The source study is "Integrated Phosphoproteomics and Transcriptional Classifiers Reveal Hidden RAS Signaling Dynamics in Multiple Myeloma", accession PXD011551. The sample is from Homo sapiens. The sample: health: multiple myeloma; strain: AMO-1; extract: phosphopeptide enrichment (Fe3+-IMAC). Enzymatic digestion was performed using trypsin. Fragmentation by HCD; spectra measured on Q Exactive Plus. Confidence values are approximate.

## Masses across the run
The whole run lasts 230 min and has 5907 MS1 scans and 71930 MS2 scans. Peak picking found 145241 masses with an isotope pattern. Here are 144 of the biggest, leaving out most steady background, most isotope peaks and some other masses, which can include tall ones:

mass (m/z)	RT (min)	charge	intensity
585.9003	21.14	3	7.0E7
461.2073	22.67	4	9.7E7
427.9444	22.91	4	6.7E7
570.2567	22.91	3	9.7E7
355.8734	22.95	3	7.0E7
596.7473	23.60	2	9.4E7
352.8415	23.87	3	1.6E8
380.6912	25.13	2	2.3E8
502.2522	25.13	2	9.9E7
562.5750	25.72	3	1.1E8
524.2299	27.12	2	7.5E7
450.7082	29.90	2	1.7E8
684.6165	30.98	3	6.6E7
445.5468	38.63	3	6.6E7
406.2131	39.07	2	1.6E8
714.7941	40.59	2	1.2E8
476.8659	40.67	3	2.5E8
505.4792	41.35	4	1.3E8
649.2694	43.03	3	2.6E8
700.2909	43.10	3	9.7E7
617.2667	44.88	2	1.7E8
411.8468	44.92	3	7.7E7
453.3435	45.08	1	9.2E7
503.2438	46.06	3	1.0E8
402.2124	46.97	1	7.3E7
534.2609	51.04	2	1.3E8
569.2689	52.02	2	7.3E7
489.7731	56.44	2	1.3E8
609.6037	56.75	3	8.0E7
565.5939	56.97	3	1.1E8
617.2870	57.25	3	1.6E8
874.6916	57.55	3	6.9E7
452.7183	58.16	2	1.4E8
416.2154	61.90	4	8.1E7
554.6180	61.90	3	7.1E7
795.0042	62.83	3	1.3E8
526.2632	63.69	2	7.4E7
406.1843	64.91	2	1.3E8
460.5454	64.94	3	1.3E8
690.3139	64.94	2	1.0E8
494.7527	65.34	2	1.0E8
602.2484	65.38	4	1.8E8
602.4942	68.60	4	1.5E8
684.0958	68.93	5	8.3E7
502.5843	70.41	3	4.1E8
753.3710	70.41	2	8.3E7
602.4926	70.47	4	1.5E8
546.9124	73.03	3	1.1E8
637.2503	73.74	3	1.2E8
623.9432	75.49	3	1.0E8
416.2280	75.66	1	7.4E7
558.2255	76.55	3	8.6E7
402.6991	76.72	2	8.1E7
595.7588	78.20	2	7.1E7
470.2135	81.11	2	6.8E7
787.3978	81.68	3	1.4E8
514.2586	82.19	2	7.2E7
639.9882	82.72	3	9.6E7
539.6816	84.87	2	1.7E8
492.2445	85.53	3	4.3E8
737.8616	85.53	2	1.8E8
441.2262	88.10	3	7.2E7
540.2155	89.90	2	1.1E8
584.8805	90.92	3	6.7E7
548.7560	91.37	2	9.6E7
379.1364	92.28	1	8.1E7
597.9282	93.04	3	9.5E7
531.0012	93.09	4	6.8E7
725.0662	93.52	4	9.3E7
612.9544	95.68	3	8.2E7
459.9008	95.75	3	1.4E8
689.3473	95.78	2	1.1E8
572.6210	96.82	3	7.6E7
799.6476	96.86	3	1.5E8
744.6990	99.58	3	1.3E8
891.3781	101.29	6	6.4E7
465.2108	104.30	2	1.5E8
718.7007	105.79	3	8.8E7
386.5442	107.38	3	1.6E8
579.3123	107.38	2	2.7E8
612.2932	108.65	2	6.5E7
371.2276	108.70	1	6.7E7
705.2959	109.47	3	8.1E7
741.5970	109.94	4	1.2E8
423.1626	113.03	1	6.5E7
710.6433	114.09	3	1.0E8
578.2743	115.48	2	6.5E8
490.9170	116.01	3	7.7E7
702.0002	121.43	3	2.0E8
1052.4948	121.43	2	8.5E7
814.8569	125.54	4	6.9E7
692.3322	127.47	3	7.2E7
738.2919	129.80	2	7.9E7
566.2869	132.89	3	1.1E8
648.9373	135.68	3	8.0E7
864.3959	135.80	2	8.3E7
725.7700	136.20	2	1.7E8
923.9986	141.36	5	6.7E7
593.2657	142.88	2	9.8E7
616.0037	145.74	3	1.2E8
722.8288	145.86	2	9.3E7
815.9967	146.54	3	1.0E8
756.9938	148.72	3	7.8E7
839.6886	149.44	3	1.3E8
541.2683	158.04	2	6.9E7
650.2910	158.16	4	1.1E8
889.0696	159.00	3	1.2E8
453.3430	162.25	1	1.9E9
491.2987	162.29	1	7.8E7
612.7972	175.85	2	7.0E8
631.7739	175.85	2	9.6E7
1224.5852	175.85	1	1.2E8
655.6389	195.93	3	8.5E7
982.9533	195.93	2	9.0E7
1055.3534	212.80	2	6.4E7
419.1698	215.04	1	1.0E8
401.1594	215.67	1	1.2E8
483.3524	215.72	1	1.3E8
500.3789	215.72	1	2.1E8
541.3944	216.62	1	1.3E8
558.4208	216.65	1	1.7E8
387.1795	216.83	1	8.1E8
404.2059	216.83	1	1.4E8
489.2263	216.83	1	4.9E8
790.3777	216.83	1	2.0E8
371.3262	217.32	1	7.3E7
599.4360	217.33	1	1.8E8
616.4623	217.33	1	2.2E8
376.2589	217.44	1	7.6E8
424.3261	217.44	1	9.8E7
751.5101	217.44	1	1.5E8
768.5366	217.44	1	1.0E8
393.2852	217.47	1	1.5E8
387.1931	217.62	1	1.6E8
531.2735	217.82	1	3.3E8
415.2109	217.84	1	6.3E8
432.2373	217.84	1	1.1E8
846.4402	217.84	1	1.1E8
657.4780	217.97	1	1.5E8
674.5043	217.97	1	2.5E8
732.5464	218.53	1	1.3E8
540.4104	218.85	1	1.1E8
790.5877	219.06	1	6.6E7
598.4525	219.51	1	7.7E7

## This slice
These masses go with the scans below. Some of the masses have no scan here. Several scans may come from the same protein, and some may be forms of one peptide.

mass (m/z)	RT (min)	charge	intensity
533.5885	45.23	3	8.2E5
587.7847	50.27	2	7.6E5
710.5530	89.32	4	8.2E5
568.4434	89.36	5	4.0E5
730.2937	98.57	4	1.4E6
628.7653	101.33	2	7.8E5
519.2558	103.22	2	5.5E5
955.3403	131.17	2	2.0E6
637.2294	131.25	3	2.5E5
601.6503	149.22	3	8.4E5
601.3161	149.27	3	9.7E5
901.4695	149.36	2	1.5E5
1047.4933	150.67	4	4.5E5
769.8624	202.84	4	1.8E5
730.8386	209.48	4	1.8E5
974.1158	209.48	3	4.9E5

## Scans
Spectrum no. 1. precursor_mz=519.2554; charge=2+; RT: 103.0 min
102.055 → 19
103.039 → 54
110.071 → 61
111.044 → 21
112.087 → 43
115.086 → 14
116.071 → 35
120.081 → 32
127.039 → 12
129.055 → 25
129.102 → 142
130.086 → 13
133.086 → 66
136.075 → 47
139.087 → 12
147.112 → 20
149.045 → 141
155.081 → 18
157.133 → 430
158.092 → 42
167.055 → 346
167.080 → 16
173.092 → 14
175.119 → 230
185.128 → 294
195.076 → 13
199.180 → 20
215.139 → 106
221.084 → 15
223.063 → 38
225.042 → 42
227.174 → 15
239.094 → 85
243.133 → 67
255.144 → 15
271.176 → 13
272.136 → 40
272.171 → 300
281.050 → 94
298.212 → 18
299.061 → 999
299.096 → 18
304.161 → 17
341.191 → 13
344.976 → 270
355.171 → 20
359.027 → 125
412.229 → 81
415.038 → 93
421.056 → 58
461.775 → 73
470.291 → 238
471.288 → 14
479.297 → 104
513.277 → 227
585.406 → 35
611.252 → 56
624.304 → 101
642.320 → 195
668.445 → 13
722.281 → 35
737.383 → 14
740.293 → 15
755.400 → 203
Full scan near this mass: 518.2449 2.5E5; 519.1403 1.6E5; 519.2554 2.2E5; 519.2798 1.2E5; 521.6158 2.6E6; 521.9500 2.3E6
Matches:
1. ALLETAS[+79.9663]PR, probable, 95%
From: Centromere protein T (CENPT, Q96BT3)
Labelled peaks:
157.13,a2
272.17,y2
185.13,b2
175.12,y1
513.28,y5-H3PO4
755.40,y7-H3PO4
642.32,y6-H3PO4
412.23,y4-H3PO4
611.25,y5
112.09,immonium R-NH3
158.09,y1-NH3
722.28,y6-H2O
102.06,immonium E
298.21,b3
740.29,y6
255.14,y2-NH3
341.19,y3-H3PO4

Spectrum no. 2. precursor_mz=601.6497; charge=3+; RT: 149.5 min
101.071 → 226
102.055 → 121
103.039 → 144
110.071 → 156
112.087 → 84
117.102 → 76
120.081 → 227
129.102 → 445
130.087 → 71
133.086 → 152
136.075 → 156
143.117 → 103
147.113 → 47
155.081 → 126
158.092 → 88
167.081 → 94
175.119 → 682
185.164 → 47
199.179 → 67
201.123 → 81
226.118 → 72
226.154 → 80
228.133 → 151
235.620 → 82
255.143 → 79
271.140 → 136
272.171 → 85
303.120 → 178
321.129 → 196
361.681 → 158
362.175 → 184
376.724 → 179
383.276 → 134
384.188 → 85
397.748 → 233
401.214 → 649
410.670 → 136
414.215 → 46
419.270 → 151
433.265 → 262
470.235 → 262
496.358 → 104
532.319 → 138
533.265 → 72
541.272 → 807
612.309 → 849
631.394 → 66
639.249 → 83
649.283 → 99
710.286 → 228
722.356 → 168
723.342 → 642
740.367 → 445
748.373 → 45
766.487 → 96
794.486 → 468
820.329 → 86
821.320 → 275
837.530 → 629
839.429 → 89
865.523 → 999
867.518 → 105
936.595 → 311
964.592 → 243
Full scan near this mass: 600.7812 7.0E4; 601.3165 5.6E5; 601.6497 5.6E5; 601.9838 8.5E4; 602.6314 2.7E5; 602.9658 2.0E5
Matches:
1. LLRLPGSGAVQAAS[+79.9663]PER picked at isotope +1, secure, 99%
From: Threonylcarbamoyl-AMP synthase (YRDC, Q86U90)
Labelled peaks:
865.52,b9
612.31,y6-H3PO4
541.27,y5-H3PO4
175.12,y1
401.21,y3
837.53,a9
794.49,b8
740.37,y7-H3PO4
936.60,a10
821.32,y7-NH3
433.27,b9 2+
470.24,y4-H3PO4
964.59,b10
397.75,b8 2+
710.29,y6
101.07,immonium Q
228.13,int(VQ)
410.67,y7-H2O 2+
271.14,y5-H3PO4 2+
383.28,b3
155.08,int(PG)
102.06,immonium E
496.36,b4
766.49,a8
839.43,y8-H3PO4
158.09,y1-NH3
820.33,y7-H2O
384.19,y3-NH3
112.09,immonium R-NH3
639.25,y5
235.62,y4-H3PO4 2+
199.18,a2

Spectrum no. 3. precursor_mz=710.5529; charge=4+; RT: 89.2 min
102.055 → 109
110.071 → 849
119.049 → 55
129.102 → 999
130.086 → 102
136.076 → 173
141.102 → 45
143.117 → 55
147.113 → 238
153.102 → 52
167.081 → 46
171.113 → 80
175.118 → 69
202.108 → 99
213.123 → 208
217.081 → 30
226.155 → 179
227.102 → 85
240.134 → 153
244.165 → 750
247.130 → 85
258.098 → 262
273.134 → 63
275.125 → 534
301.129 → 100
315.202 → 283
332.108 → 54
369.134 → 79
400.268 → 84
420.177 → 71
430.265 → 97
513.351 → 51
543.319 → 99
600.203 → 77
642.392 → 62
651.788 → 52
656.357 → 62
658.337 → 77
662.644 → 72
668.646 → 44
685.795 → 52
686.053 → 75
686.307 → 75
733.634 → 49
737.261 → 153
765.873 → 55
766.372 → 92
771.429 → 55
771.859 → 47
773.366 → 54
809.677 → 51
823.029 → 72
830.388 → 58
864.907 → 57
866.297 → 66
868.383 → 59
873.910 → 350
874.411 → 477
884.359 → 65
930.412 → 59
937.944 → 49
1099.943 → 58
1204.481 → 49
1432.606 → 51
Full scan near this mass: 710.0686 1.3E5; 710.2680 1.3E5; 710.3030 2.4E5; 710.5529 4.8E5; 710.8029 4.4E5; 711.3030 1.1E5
Matches:
1. HHYDS[+79.9663]DEKSETRENGVTDDLDAPK picked at isotope +1, secure, 98%
From: ATP-dependent RNA helicase DDX50 (DDX50, Q9BQ39)
Labelled peaks:
129.10,y1-H2O
110.07,immonium H
244.17,y2
275.13,b2
874.41,y8
873.91,y16 2+
315.20,y3
147.11,y1
226.16,y2-H2O
136.08,immonium Y
737.26,b6-H3PO4
102.06,immonium E
130.09,y1-NH3
301.13,int(HY)
543.32,y5
766.37,y14 2+ M+1
247.13,a2
369.13,b6-H3PO4 2+
658.34,y6
420.18,b3-H2O
866.30,b7-H3PO4
884.36,b15-H3PO4 2+
273.13,int(HY-CO)
830.39,y15 2+
864.91,y16-H2O 2+
765.87,y14 2+
332.11,int(TDD)
773.37,y7
217.08,int(SE)

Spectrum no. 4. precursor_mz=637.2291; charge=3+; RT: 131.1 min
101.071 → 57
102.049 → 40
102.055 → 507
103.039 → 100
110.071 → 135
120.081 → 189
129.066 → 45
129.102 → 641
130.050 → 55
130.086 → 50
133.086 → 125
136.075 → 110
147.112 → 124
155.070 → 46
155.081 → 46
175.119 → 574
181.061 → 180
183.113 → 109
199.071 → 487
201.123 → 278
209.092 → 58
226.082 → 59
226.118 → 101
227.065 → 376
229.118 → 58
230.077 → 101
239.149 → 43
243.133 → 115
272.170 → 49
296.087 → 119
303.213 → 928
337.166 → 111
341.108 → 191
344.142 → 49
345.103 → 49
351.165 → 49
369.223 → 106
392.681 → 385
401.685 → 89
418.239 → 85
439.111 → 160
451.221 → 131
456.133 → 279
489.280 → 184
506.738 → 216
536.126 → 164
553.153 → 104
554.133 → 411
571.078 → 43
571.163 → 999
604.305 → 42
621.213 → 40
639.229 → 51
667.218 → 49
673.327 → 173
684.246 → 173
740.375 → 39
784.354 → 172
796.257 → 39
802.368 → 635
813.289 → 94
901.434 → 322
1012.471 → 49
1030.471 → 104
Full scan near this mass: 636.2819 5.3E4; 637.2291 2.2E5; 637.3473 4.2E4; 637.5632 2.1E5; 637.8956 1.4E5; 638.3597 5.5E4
Matches:
1. [+42.0106]-S[+79.9663]DNDDIEVES[+79.9663]DADKR, secure, 99%
From: Isoform 2 of Protein max (MAX, P61244-2)
Labelled peaks:
571.16,b5-H3PO4
303.21,y2
802.37,y7-H3PO4
175.12,y1
102.06,immonium E
227.07,b2-H3PO4
901.43,y8-H3PO4
456.13,b4-H3PO4
201.12,int(DI-CO)
341.11,b3-H3PO4
489.28,y4
673.33,y6-H3PO4
684.25,b6-H3PO4
451.22,y8-H3PO4 2+
243.13,int(IE)
337.17,y6-H3PO4 2+
1030.47,y9-H3PO4
230.08,int(DN)
813.29,b7-H3PO4
401.69,y7-H3PO4 2+
418.24,y3
229.12,int(DI)
344.14,int(DDI)
345.10,int(DND)
604.31,y5

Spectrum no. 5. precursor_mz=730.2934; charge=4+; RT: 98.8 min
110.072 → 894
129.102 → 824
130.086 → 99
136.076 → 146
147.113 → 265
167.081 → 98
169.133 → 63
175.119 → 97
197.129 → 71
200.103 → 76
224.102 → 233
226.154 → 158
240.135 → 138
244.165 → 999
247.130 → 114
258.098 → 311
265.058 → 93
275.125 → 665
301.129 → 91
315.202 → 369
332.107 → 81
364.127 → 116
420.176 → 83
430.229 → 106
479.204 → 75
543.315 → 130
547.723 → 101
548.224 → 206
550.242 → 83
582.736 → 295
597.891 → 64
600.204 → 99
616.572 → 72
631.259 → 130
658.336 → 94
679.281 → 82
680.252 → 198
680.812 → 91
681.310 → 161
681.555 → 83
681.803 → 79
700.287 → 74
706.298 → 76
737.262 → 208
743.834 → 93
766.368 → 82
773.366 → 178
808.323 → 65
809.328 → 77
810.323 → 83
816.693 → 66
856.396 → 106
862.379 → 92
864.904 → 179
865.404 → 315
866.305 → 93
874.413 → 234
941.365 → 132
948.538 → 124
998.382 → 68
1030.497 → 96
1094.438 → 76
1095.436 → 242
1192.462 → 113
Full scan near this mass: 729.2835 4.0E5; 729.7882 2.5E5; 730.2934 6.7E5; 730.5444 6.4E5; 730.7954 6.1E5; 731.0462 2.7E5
Matches:
1. HHYDS[+79.9663]DEKS[+79.9663]ETRENGVTDDLDAPK, favoured, 75%
2. HHYDS[+79.9663]DEKSET[+79.9663]RENGVTDDLDAPK, outside chance, 25%
The fragments leave the site open.
From: ATP-dependent RNA helicase DDX50 (DDX50, Q9BQ39)
Labelled peaks for the leading candidate:
244.17,y2
110.07,immonium H
129.10,y1-H2O
275.13,b2
315.20,y3
865.40,y16-H3PO4 2+ M+1
147.11,y1
874.41,y8
737.26,b6-H3PO4
864.90,y16-H3PO4 2+
773.37,y7
226.15,y2-H2O
136.08,immonium Y
543.32,y5
247.13,a2
856.40,y8-H2O
430.23,y4
130.09,y1-NH3
1030.50,y10
658.34,y6
866.31,b7-H3PO4
301.13,int(HY)
420.18,b3-H2O
332.11,int(TDD)

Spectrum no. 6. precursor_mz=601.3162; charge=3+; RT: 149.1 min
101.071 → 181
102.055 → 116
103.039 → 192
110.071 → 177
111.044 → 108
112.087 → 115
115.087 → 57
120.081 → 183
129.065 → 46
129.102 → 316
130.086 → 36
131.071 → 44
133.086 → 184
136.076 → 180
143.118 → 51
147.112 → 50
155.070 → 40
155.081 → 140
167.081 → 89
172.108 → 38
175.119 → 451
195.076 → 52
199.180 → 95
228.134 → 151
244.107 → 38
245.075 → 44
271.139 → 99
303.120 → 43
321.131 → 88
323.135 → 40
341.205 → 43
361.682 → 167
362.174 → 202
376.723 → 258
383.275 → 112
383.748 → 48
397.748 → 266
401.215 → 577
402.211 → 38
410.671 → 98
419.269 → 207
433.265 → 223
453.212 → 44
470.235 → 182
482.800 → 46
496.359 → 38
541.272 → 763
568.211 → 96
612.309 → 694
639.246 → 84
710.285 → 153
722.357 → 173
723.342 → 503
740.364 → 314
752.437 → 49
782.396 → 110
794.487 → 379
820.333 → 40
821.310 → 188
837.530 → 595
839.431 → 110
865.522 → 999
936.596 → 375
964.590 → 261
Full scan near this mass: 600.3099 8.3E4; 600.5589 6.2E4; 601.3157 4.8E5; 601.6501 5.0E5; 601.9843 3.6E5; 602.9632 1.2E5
Matches:
1. LLRLPGSGAVQAAS[+79.9663]PER, secure, 99%
From: Threonylcarbamoyl-AMP synthase (YRDC, Q86U90)
Labelled peaks:
865.52,b9
541.27,y5-H3PO4
612.31,y6-H3PO4
837.53,a9
401.22,y3
175.12,y1
794.49,b8
936.60,a10
740.36,y7-H3PO4
397.75,b8 2+
964.59,b10
433.27,b9 2+
821.31,y7-NH3
470.24,y4-H3PO4
101.07,immonium Q
710.29,y6
228.13,int(VQ)
155.08,int(PG)
102.06,immonium E
112.09,immonium R-NH3
383.28,b3
839.43,y8-H3PO4
271.14,y5-H3PO4 2+
410.67,y7-H2O 2+
568.21,y4
199.18,a2
639.25,y5
482.80,b10 2+
129.07,int(GA)
820.33,y7-H2O
496.36,b4

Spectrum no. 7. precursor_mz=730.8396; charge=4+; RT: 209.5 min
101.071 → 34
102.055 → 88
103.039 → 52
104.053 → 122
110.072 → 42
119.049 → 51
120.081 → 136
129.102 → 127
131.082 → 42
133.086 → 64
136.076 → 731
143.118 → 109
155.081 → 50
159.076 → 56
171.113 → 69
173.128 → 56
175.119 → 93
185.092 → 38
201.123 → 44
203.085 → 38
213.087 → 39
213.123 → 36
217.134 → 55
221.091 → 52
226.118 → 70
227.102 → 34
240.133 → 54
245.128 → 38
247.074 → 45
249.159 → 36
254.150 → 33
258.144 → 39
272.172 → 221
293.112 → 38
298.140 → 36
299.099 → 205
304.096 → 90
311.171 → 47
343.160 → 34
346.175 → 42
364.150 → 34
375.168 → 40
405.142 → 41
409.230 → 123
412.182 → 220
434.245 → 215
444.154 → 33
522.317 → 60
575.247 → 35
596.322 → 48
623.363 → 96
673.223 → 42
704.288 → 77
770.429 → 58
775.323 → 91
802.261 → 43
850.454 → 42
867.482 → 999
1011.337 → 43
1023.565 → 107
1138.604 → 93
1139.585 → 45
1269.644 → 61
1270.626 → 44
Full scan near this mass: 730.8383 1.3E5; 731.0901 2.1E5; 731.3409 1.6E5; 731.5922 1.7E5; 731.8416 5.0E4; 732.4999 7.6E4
Matches:
1. NDS[+79.9663]IYEASSLYGISAMDGVPFTLHPR, secure, 98%
From: Multivesicular body subunit 12A (MVB12A, Q96EY5)
Labelled peaks:
867.48,y7
136.08,immonium Y
272.17,y2
412.18,b4-H3PO4
434.25,y7 2+
299.10,b3-H3PO4
120.08,immonium F
409.23,y3
104.05,immonium M
143.12,int(GI-CO)
1023.57,y9
623.36,y5
1138.60,y10
175.12,y1
775.32,b7-H3PO4
304.10,int(MDG)
102.06,immonium E
704.29,b6-H3PO4
171.11,int(GI)
1269.64,y11
522.32,y4
770.43,y6
159.08,int(AS)
173.13,int(SL-CO)
217.13,int(PF-CO)
240.13,int(GIS-H2O)
221.09,int(YG)
596.32,int(PFTLH)
247.07,int(MD)
201.12,int(SL)
802.26,b6
850.45,y7-NH3
673.22,b5
110.07,immonium H
346.18,int(PFT)
131.08,int(AS-CO)
405.14,int(SAMD)
258.14,int(GIS)
245.13,int(PF)
203.09,int(AM)
293.11,int(YE)
575.25,b5-H3PO4
364.15,int(YEA)
444.15,int(S[+79.9663]IY)
254.15,int(GVP)

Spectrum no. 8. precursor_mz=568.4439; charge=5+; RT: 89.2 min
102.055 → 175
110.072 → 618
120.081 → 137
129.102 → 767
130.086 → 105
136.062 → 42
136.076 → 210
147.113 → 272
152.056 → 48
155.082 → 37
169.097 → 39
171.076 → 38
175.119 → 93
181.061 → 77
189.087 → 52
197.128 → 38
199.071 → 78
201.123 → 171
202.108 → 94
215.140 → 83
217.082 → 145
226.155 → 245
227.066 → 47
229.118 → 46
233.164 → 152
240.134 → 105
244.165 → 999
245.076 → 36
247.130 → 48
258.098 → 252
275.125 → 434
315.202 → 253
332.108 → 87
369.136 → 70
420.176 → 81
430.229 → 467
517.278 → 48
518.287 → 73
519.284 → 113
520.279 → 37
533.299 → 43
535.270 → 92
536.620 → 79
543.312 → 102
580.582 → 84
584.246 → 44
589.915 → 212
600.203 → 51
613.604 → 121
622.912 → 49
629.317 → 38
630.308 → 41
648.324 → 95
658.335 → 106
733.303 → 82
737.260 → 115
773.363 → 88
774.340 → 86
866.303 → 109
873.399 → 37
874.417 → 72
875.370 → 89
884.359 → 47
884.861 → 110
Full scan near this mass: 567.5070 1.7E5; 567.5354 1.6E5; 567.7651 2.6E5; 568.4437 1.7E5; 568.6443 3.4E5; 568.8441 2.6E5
Matches:
1. HHYDS[+79.9663]DEKSETRENGVTDDLDAPK, favoured, 80%
2. HHYDSDEKS[+79.9663]ETRENGVTDDLDAPK, outside chance, 15%
The fragments leave the site open.
From: ATP-dependent RNA helicase DDX50 (DDX50, Q9BQ39)
Labelled peaks for the leading candidate:
244.17,y2
129.10,y1-H2O
110.07,immonium H
430.23,y4
275.13,b2
147.11,y1
315.20,y3
226.16,y2-H2O
136.08,immonium Y
102.06,immonium E
201.12,int(VT)
217.08,int(SE)
737.26,b6-H3PO4
866.30,b7-H3PO4
658.34,y6
130.09,y1-NH3
543.31,y5
773.36,y7
332.11,int(TDD)
420.18,b3-H2O
199.07,int(SE-H2O)
874.42,y8
369.14,b6-H3PO4 2+
189.09,int(SE-CO)
247.13,a2
227.07,int(DE-H2O)
229.12,int(DL)
169.10,int(AP)
245.08,int(DE)

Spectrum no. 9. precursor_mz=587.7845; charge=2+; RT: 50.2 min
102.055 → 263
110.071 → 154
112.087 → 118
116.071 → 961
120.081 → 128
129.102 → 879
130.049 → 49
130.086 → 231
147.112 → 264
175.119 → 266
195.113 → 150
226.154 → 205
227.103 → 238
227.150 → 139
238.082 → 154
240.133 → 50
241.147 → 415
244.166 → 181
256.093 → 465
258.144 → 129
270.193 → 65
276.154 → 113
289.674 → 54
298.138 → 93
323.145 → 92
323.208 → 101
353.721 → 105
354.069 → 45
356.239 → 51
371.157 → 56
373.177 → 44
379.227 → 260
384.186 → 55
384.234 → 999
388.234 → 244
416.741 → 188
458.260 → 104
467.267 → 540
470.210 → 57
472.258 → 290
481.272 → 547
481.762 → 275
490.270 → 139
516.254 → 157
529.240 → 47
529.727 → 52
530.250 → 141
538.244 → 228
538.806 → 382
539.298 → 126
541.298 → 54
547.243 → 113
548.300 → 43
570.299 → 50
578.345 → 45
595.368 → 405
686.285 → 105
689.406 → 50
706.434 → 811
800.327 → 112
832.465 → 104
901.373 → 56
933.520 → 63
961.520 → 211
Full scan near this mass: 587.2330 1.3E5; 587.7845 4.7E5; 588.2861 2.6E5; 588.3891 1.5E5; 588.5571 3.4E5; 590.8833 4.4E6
Matches:
1. RLGGPPKS[+79.9663]GEP, secure, 99%
From: PHD finger protein 23 (PHF23, Q9BUL5)
Labelled peaks:
384.23,b4
116.07,y1
706.43,b7
241.15,b5 2+
102.06,immonium E
388.23,b8-H3PO4 2+
227.10,y2-H2O
961.52,b10-H3PO4
226.15,int(PK)
416.74,b9-H3PO4 2+
195.11,int(PP)
530.25,b10 2+
112.09,immonium R-NH3
353.72,b7 2+
323.21,int(PPK)
270.19,b2
371.16,y4-H3PO4
289.67,b6 2+
356.24,a4
689.41,b7-NH3
354.07,int(S[+79.9663]GE)
578.35,b6

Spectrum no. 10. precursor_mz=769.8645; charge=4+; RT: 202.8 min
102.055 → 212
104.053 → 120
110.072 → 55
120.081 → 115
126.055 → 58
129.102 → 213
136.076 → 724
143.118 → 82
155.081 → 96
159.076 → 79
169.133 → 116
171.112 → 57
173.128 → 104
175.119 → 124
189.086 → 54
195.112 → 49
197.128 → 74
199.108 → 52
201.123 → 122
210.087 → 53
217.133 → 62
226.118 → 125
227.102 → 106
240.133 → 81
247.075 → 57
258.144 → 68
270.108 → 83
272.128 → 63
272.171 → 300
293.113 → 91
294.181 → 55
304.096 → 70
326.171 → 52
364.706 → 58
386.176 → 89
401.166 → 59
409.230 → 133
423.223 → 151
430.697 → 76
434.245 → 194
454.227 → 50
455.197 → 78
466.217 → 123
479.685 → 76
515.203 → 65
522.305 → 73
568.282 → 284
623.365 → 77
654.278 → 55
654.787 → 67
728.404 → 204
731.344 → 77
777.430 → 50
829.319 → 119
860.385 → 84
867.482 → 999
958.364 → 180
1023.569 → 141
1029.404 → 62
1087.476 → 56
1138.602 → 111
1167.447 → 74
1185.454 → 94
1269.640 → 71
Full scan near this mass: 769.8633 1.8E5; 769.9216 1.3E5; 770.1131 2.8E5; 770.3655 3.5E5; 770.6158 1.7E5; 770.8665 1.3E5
Against scan 7, this peptide measures about 156.10 Da heavier. The peaks in common include that scan's y2, y3, y5, y7, y7 2+, y9, y10 and y11. Moved by the same mass: that scan's b5 to 829.32 (b6 here), b6 to 958.36 (b7 here).
Matches:
1. RNDS[+79.9663]IYEASSLYGISAMDGVPFTLHPR, secure, 99%
From: Multivesicular body subunit 12A (MVB12A, Q96EY5)
Labelled peaks:
867.48,y7
136.08,immonium Y
272.17,y2
568.28,b5-H3PO4
102.06,immonium E
434.25,y7 2+
958.36,b7
1023.57,y9
409.23,y3
175.12,y1
466.22,b8-H3PO4 2+
201.12,int(SL)
104.05,immonium M
829.32,b6
169.13,int(VP-CO)
120.08,immonium F
1138.60,y10
173.13,int(SL-CO)
1185.45,b10-H2O
293.11,int(YE)
386.18,b3
860.39,b7-H3PO4
143.12,int(GI-CO)
240.13,int(GIS-H2O)
159.08,int(AS)
455.20,b4-H3PO4
623.37,y5
731.34,b6-H3PO4
430.70,b7-H3PO4 2+
479.69,b7 2+
197.13,int(VP)
1269.64,y11
304.10,int(MDG)
258.14,int(GIS)
515.20,b8 2+
1029.40,b8
171.11,int(GI)
247.08,int(MD)
110.07,immonium H

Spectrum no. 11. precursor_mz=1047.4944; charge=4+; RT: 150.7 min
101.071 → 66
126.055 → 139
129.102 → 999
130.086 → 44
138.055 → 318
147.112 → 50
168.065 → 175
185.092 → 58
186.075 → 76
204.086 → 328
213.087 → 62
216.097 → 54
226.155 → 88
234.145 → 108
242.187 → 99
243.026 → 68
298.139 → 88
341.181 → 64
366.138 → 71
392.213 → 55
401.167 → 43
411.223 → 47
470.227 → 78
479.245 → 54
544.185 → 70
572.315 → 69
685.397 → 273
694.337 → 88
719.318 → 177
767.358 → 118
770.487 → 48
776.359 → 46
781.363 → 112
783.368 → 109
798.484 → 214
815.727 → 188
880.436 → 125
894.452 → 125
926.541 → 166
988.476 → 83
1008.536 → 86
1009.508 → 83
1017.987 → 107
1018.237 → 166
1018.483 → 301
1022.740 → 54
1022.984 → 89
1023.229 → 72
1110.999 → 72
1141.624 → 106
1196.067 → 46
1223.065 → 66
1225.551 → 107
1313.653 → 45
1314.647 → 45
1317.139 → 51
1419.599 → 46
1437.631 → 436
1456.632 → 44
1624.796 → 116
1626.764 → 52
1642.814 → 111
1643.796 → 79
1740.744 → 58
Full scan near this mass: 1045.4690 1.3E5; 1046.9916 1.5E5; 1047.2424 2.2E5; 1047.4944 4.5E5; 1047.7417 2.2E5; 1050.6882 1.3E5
Matches:
1. LRSGSALLQSQSS[+79.9663]TEDPKDEPAELKPDSEDLSSQSSASK picked at isotope +2, outside chance, 35%
2. LRSGSALLQSQS[+79.9663]STEDPKDEPAELKPDSEDLSSQSSASK picked at isotope +2, outside chance, 30%
3. LRSGSALLQSQSST[+79.9663]EDPKDEPAELKPDSEDLSSQSSASK picked at isotope +2, outside chance, 15%
4. LRSGSALLQS[+79.9663]QSSTEDPKDEPAELKPDSEDLSSQSSASK picked at isotope +2, outside chance, 5%
The fragments leave the site open.
From: E3 ubiquitin-protein ligase BRE1A (RNF20, Q5VTR2)
Labelled peaks for the leading candidate:
129.10,y1-H2O
1437.63,y14
685.40,b7
798.48,b8
815.73,y23 3+
719.32,y14 2+
926.54,b9
894.45,y9
781.36,y8
1642.81,b16-H3PO4
783.37,y15 2+
234.15,y2
1225.55,y12
1141.62,b11
694.34,y7
298.14,int(EPA)
988.48,y19 2+
470.23,int(EDPK)
544.19,int(PDSED)
572.32,b6
101.07,immonium Q
341.18,int(DPK)
392.21,y4
216.10,int(GSA)
479.25,y5
147.11,y1
770.49,a8
411.22,int(PAEL)
130.09,y1-NH3

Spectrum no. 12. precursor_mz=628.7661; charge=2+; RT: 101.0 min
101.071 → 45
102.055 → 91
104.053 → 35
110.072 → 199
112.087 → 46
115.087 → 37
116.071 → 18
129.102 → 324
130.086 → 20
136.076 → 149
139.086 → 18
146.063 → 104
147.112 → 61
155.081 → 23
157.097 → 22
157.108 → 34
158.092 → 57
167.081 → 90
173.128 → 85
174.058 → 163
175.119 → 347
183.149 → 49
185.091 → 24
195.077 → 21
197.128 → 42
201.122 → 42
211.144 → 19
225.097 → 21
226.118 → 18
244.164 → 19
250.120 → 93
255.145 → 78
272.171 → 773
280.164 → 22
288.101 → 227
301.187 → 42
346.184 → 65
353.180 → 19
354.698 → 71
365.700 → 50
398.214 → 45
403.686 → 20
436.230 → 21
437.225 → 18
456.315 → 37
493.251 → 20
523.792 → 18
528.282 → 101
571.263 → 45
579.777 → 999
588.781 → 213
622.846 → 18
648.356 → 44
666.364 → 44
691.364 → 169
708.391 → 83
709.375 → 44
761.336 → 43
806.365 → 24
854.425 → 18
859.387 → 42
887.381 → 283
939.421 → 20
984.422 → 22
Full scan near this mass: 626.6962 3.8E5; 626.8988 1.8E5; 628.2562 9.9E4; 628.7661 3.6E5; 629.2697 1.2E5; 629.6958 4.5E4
Matches:
1. [+42.0106]-MNYPGRGS[+79.9663]PR, secure, 99%
From: Phospholipase DDHD1 (DDHD1, Q8NEL9)
Labelled peaks:
579.78,precursor-H3PO4 2+
272.17,y2
175.12,y1
887.38,b8-H3PO4
288.10,b2
174.06,b1
136.08,immonium Y
146.06,a1
708.39,y7-H3PO4
255.15,y2-NH3
354.70,y7-H3PO4 2+
158.09,y1-NH3
112.09,immonium R-NH3
398.21,y4-H3PO4
761.34,b6
104.05,immonium M
157.11,y1-H2O
806.37,y7
155.08,int(PG)
436.23,y8-H3PO4 2+
403.69,y7 2+
493.25,y9-H3PO4 2+

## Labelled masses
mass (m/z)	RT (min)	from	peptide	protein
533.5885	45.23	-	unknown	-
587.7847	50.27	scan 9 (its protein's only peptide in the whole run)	RLGGPPKS[+79.9663]GEP	PHF23 (rests on one peptide)
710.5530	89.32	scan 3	HHYDS[+79.9663]DEKSETRENGVTDDLDAPK picked at isotope +1	DDX50
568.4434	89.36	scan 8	HHYDS[+79.9663]DEKSETRENGVTDDLDAPK (site uncertain)	DDX50
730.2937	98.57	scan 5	HHYDS[+79.9663]DEKS[+79.9663]ETRENGVTDDLDAPK (site uncertain)	DDX50
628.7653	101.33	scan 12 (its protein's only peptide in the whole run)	[+42.0106]-MNYPGRGS[+79.9663]PR	DDHD1 (rests on one peptide)
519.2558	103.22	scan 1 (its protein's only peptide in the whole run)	ALLETAS[+79.9663]PR	CENPT (rests on one peptide)
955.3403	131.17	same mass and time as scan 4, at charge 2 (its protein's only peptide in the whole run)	[+42.0106]-S[+79.9663]DNDDIEVES[+79.9663]DADKR	MAX (rests on one peptide)
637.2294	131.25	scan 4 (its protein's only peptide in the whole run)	[+42.0106]-S[+79.9663]DNDDIEVES[+79.9663]DADKR	MAX (rests on one peptide)
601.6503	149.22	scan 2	LLRLPGSGAVQAAS[+79.9663]PER picked at isotope +1	YRDC
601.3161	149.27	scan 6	LLRLPGSGAVQAAS[+79.9663]PER	YRDC
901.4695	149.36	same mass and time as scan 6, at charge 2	LLRLPGSGAVQAAS[+79.9663]PER	YRDC
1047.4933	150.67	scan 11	LRSGSALLQSQSS[+79.9663]TEDPKDEPAELKPDSEDLSSQSSASK picked at isotope +2 (site uncertain)	RNF20
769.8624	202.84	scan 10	RNDS[+79.9663]IYEASSLYGISAMDGVPFTLHPR	MVB12A
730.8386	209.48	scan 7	NDS[+79.9663]IYEASSLYGISAMDGVPFTLHPR	MVB12A
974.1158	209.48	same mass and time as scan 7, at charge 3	NDS[+79.9663]IYEASSLYGISAMDGVPFTLHPR	MVB12A

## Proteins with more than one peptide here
- Scans 7 and 10: 2 peptides of Multivesicular body subunit 12A (MVB12A, Q96EY5). These scans cover residues 199-225 of its 273 residues.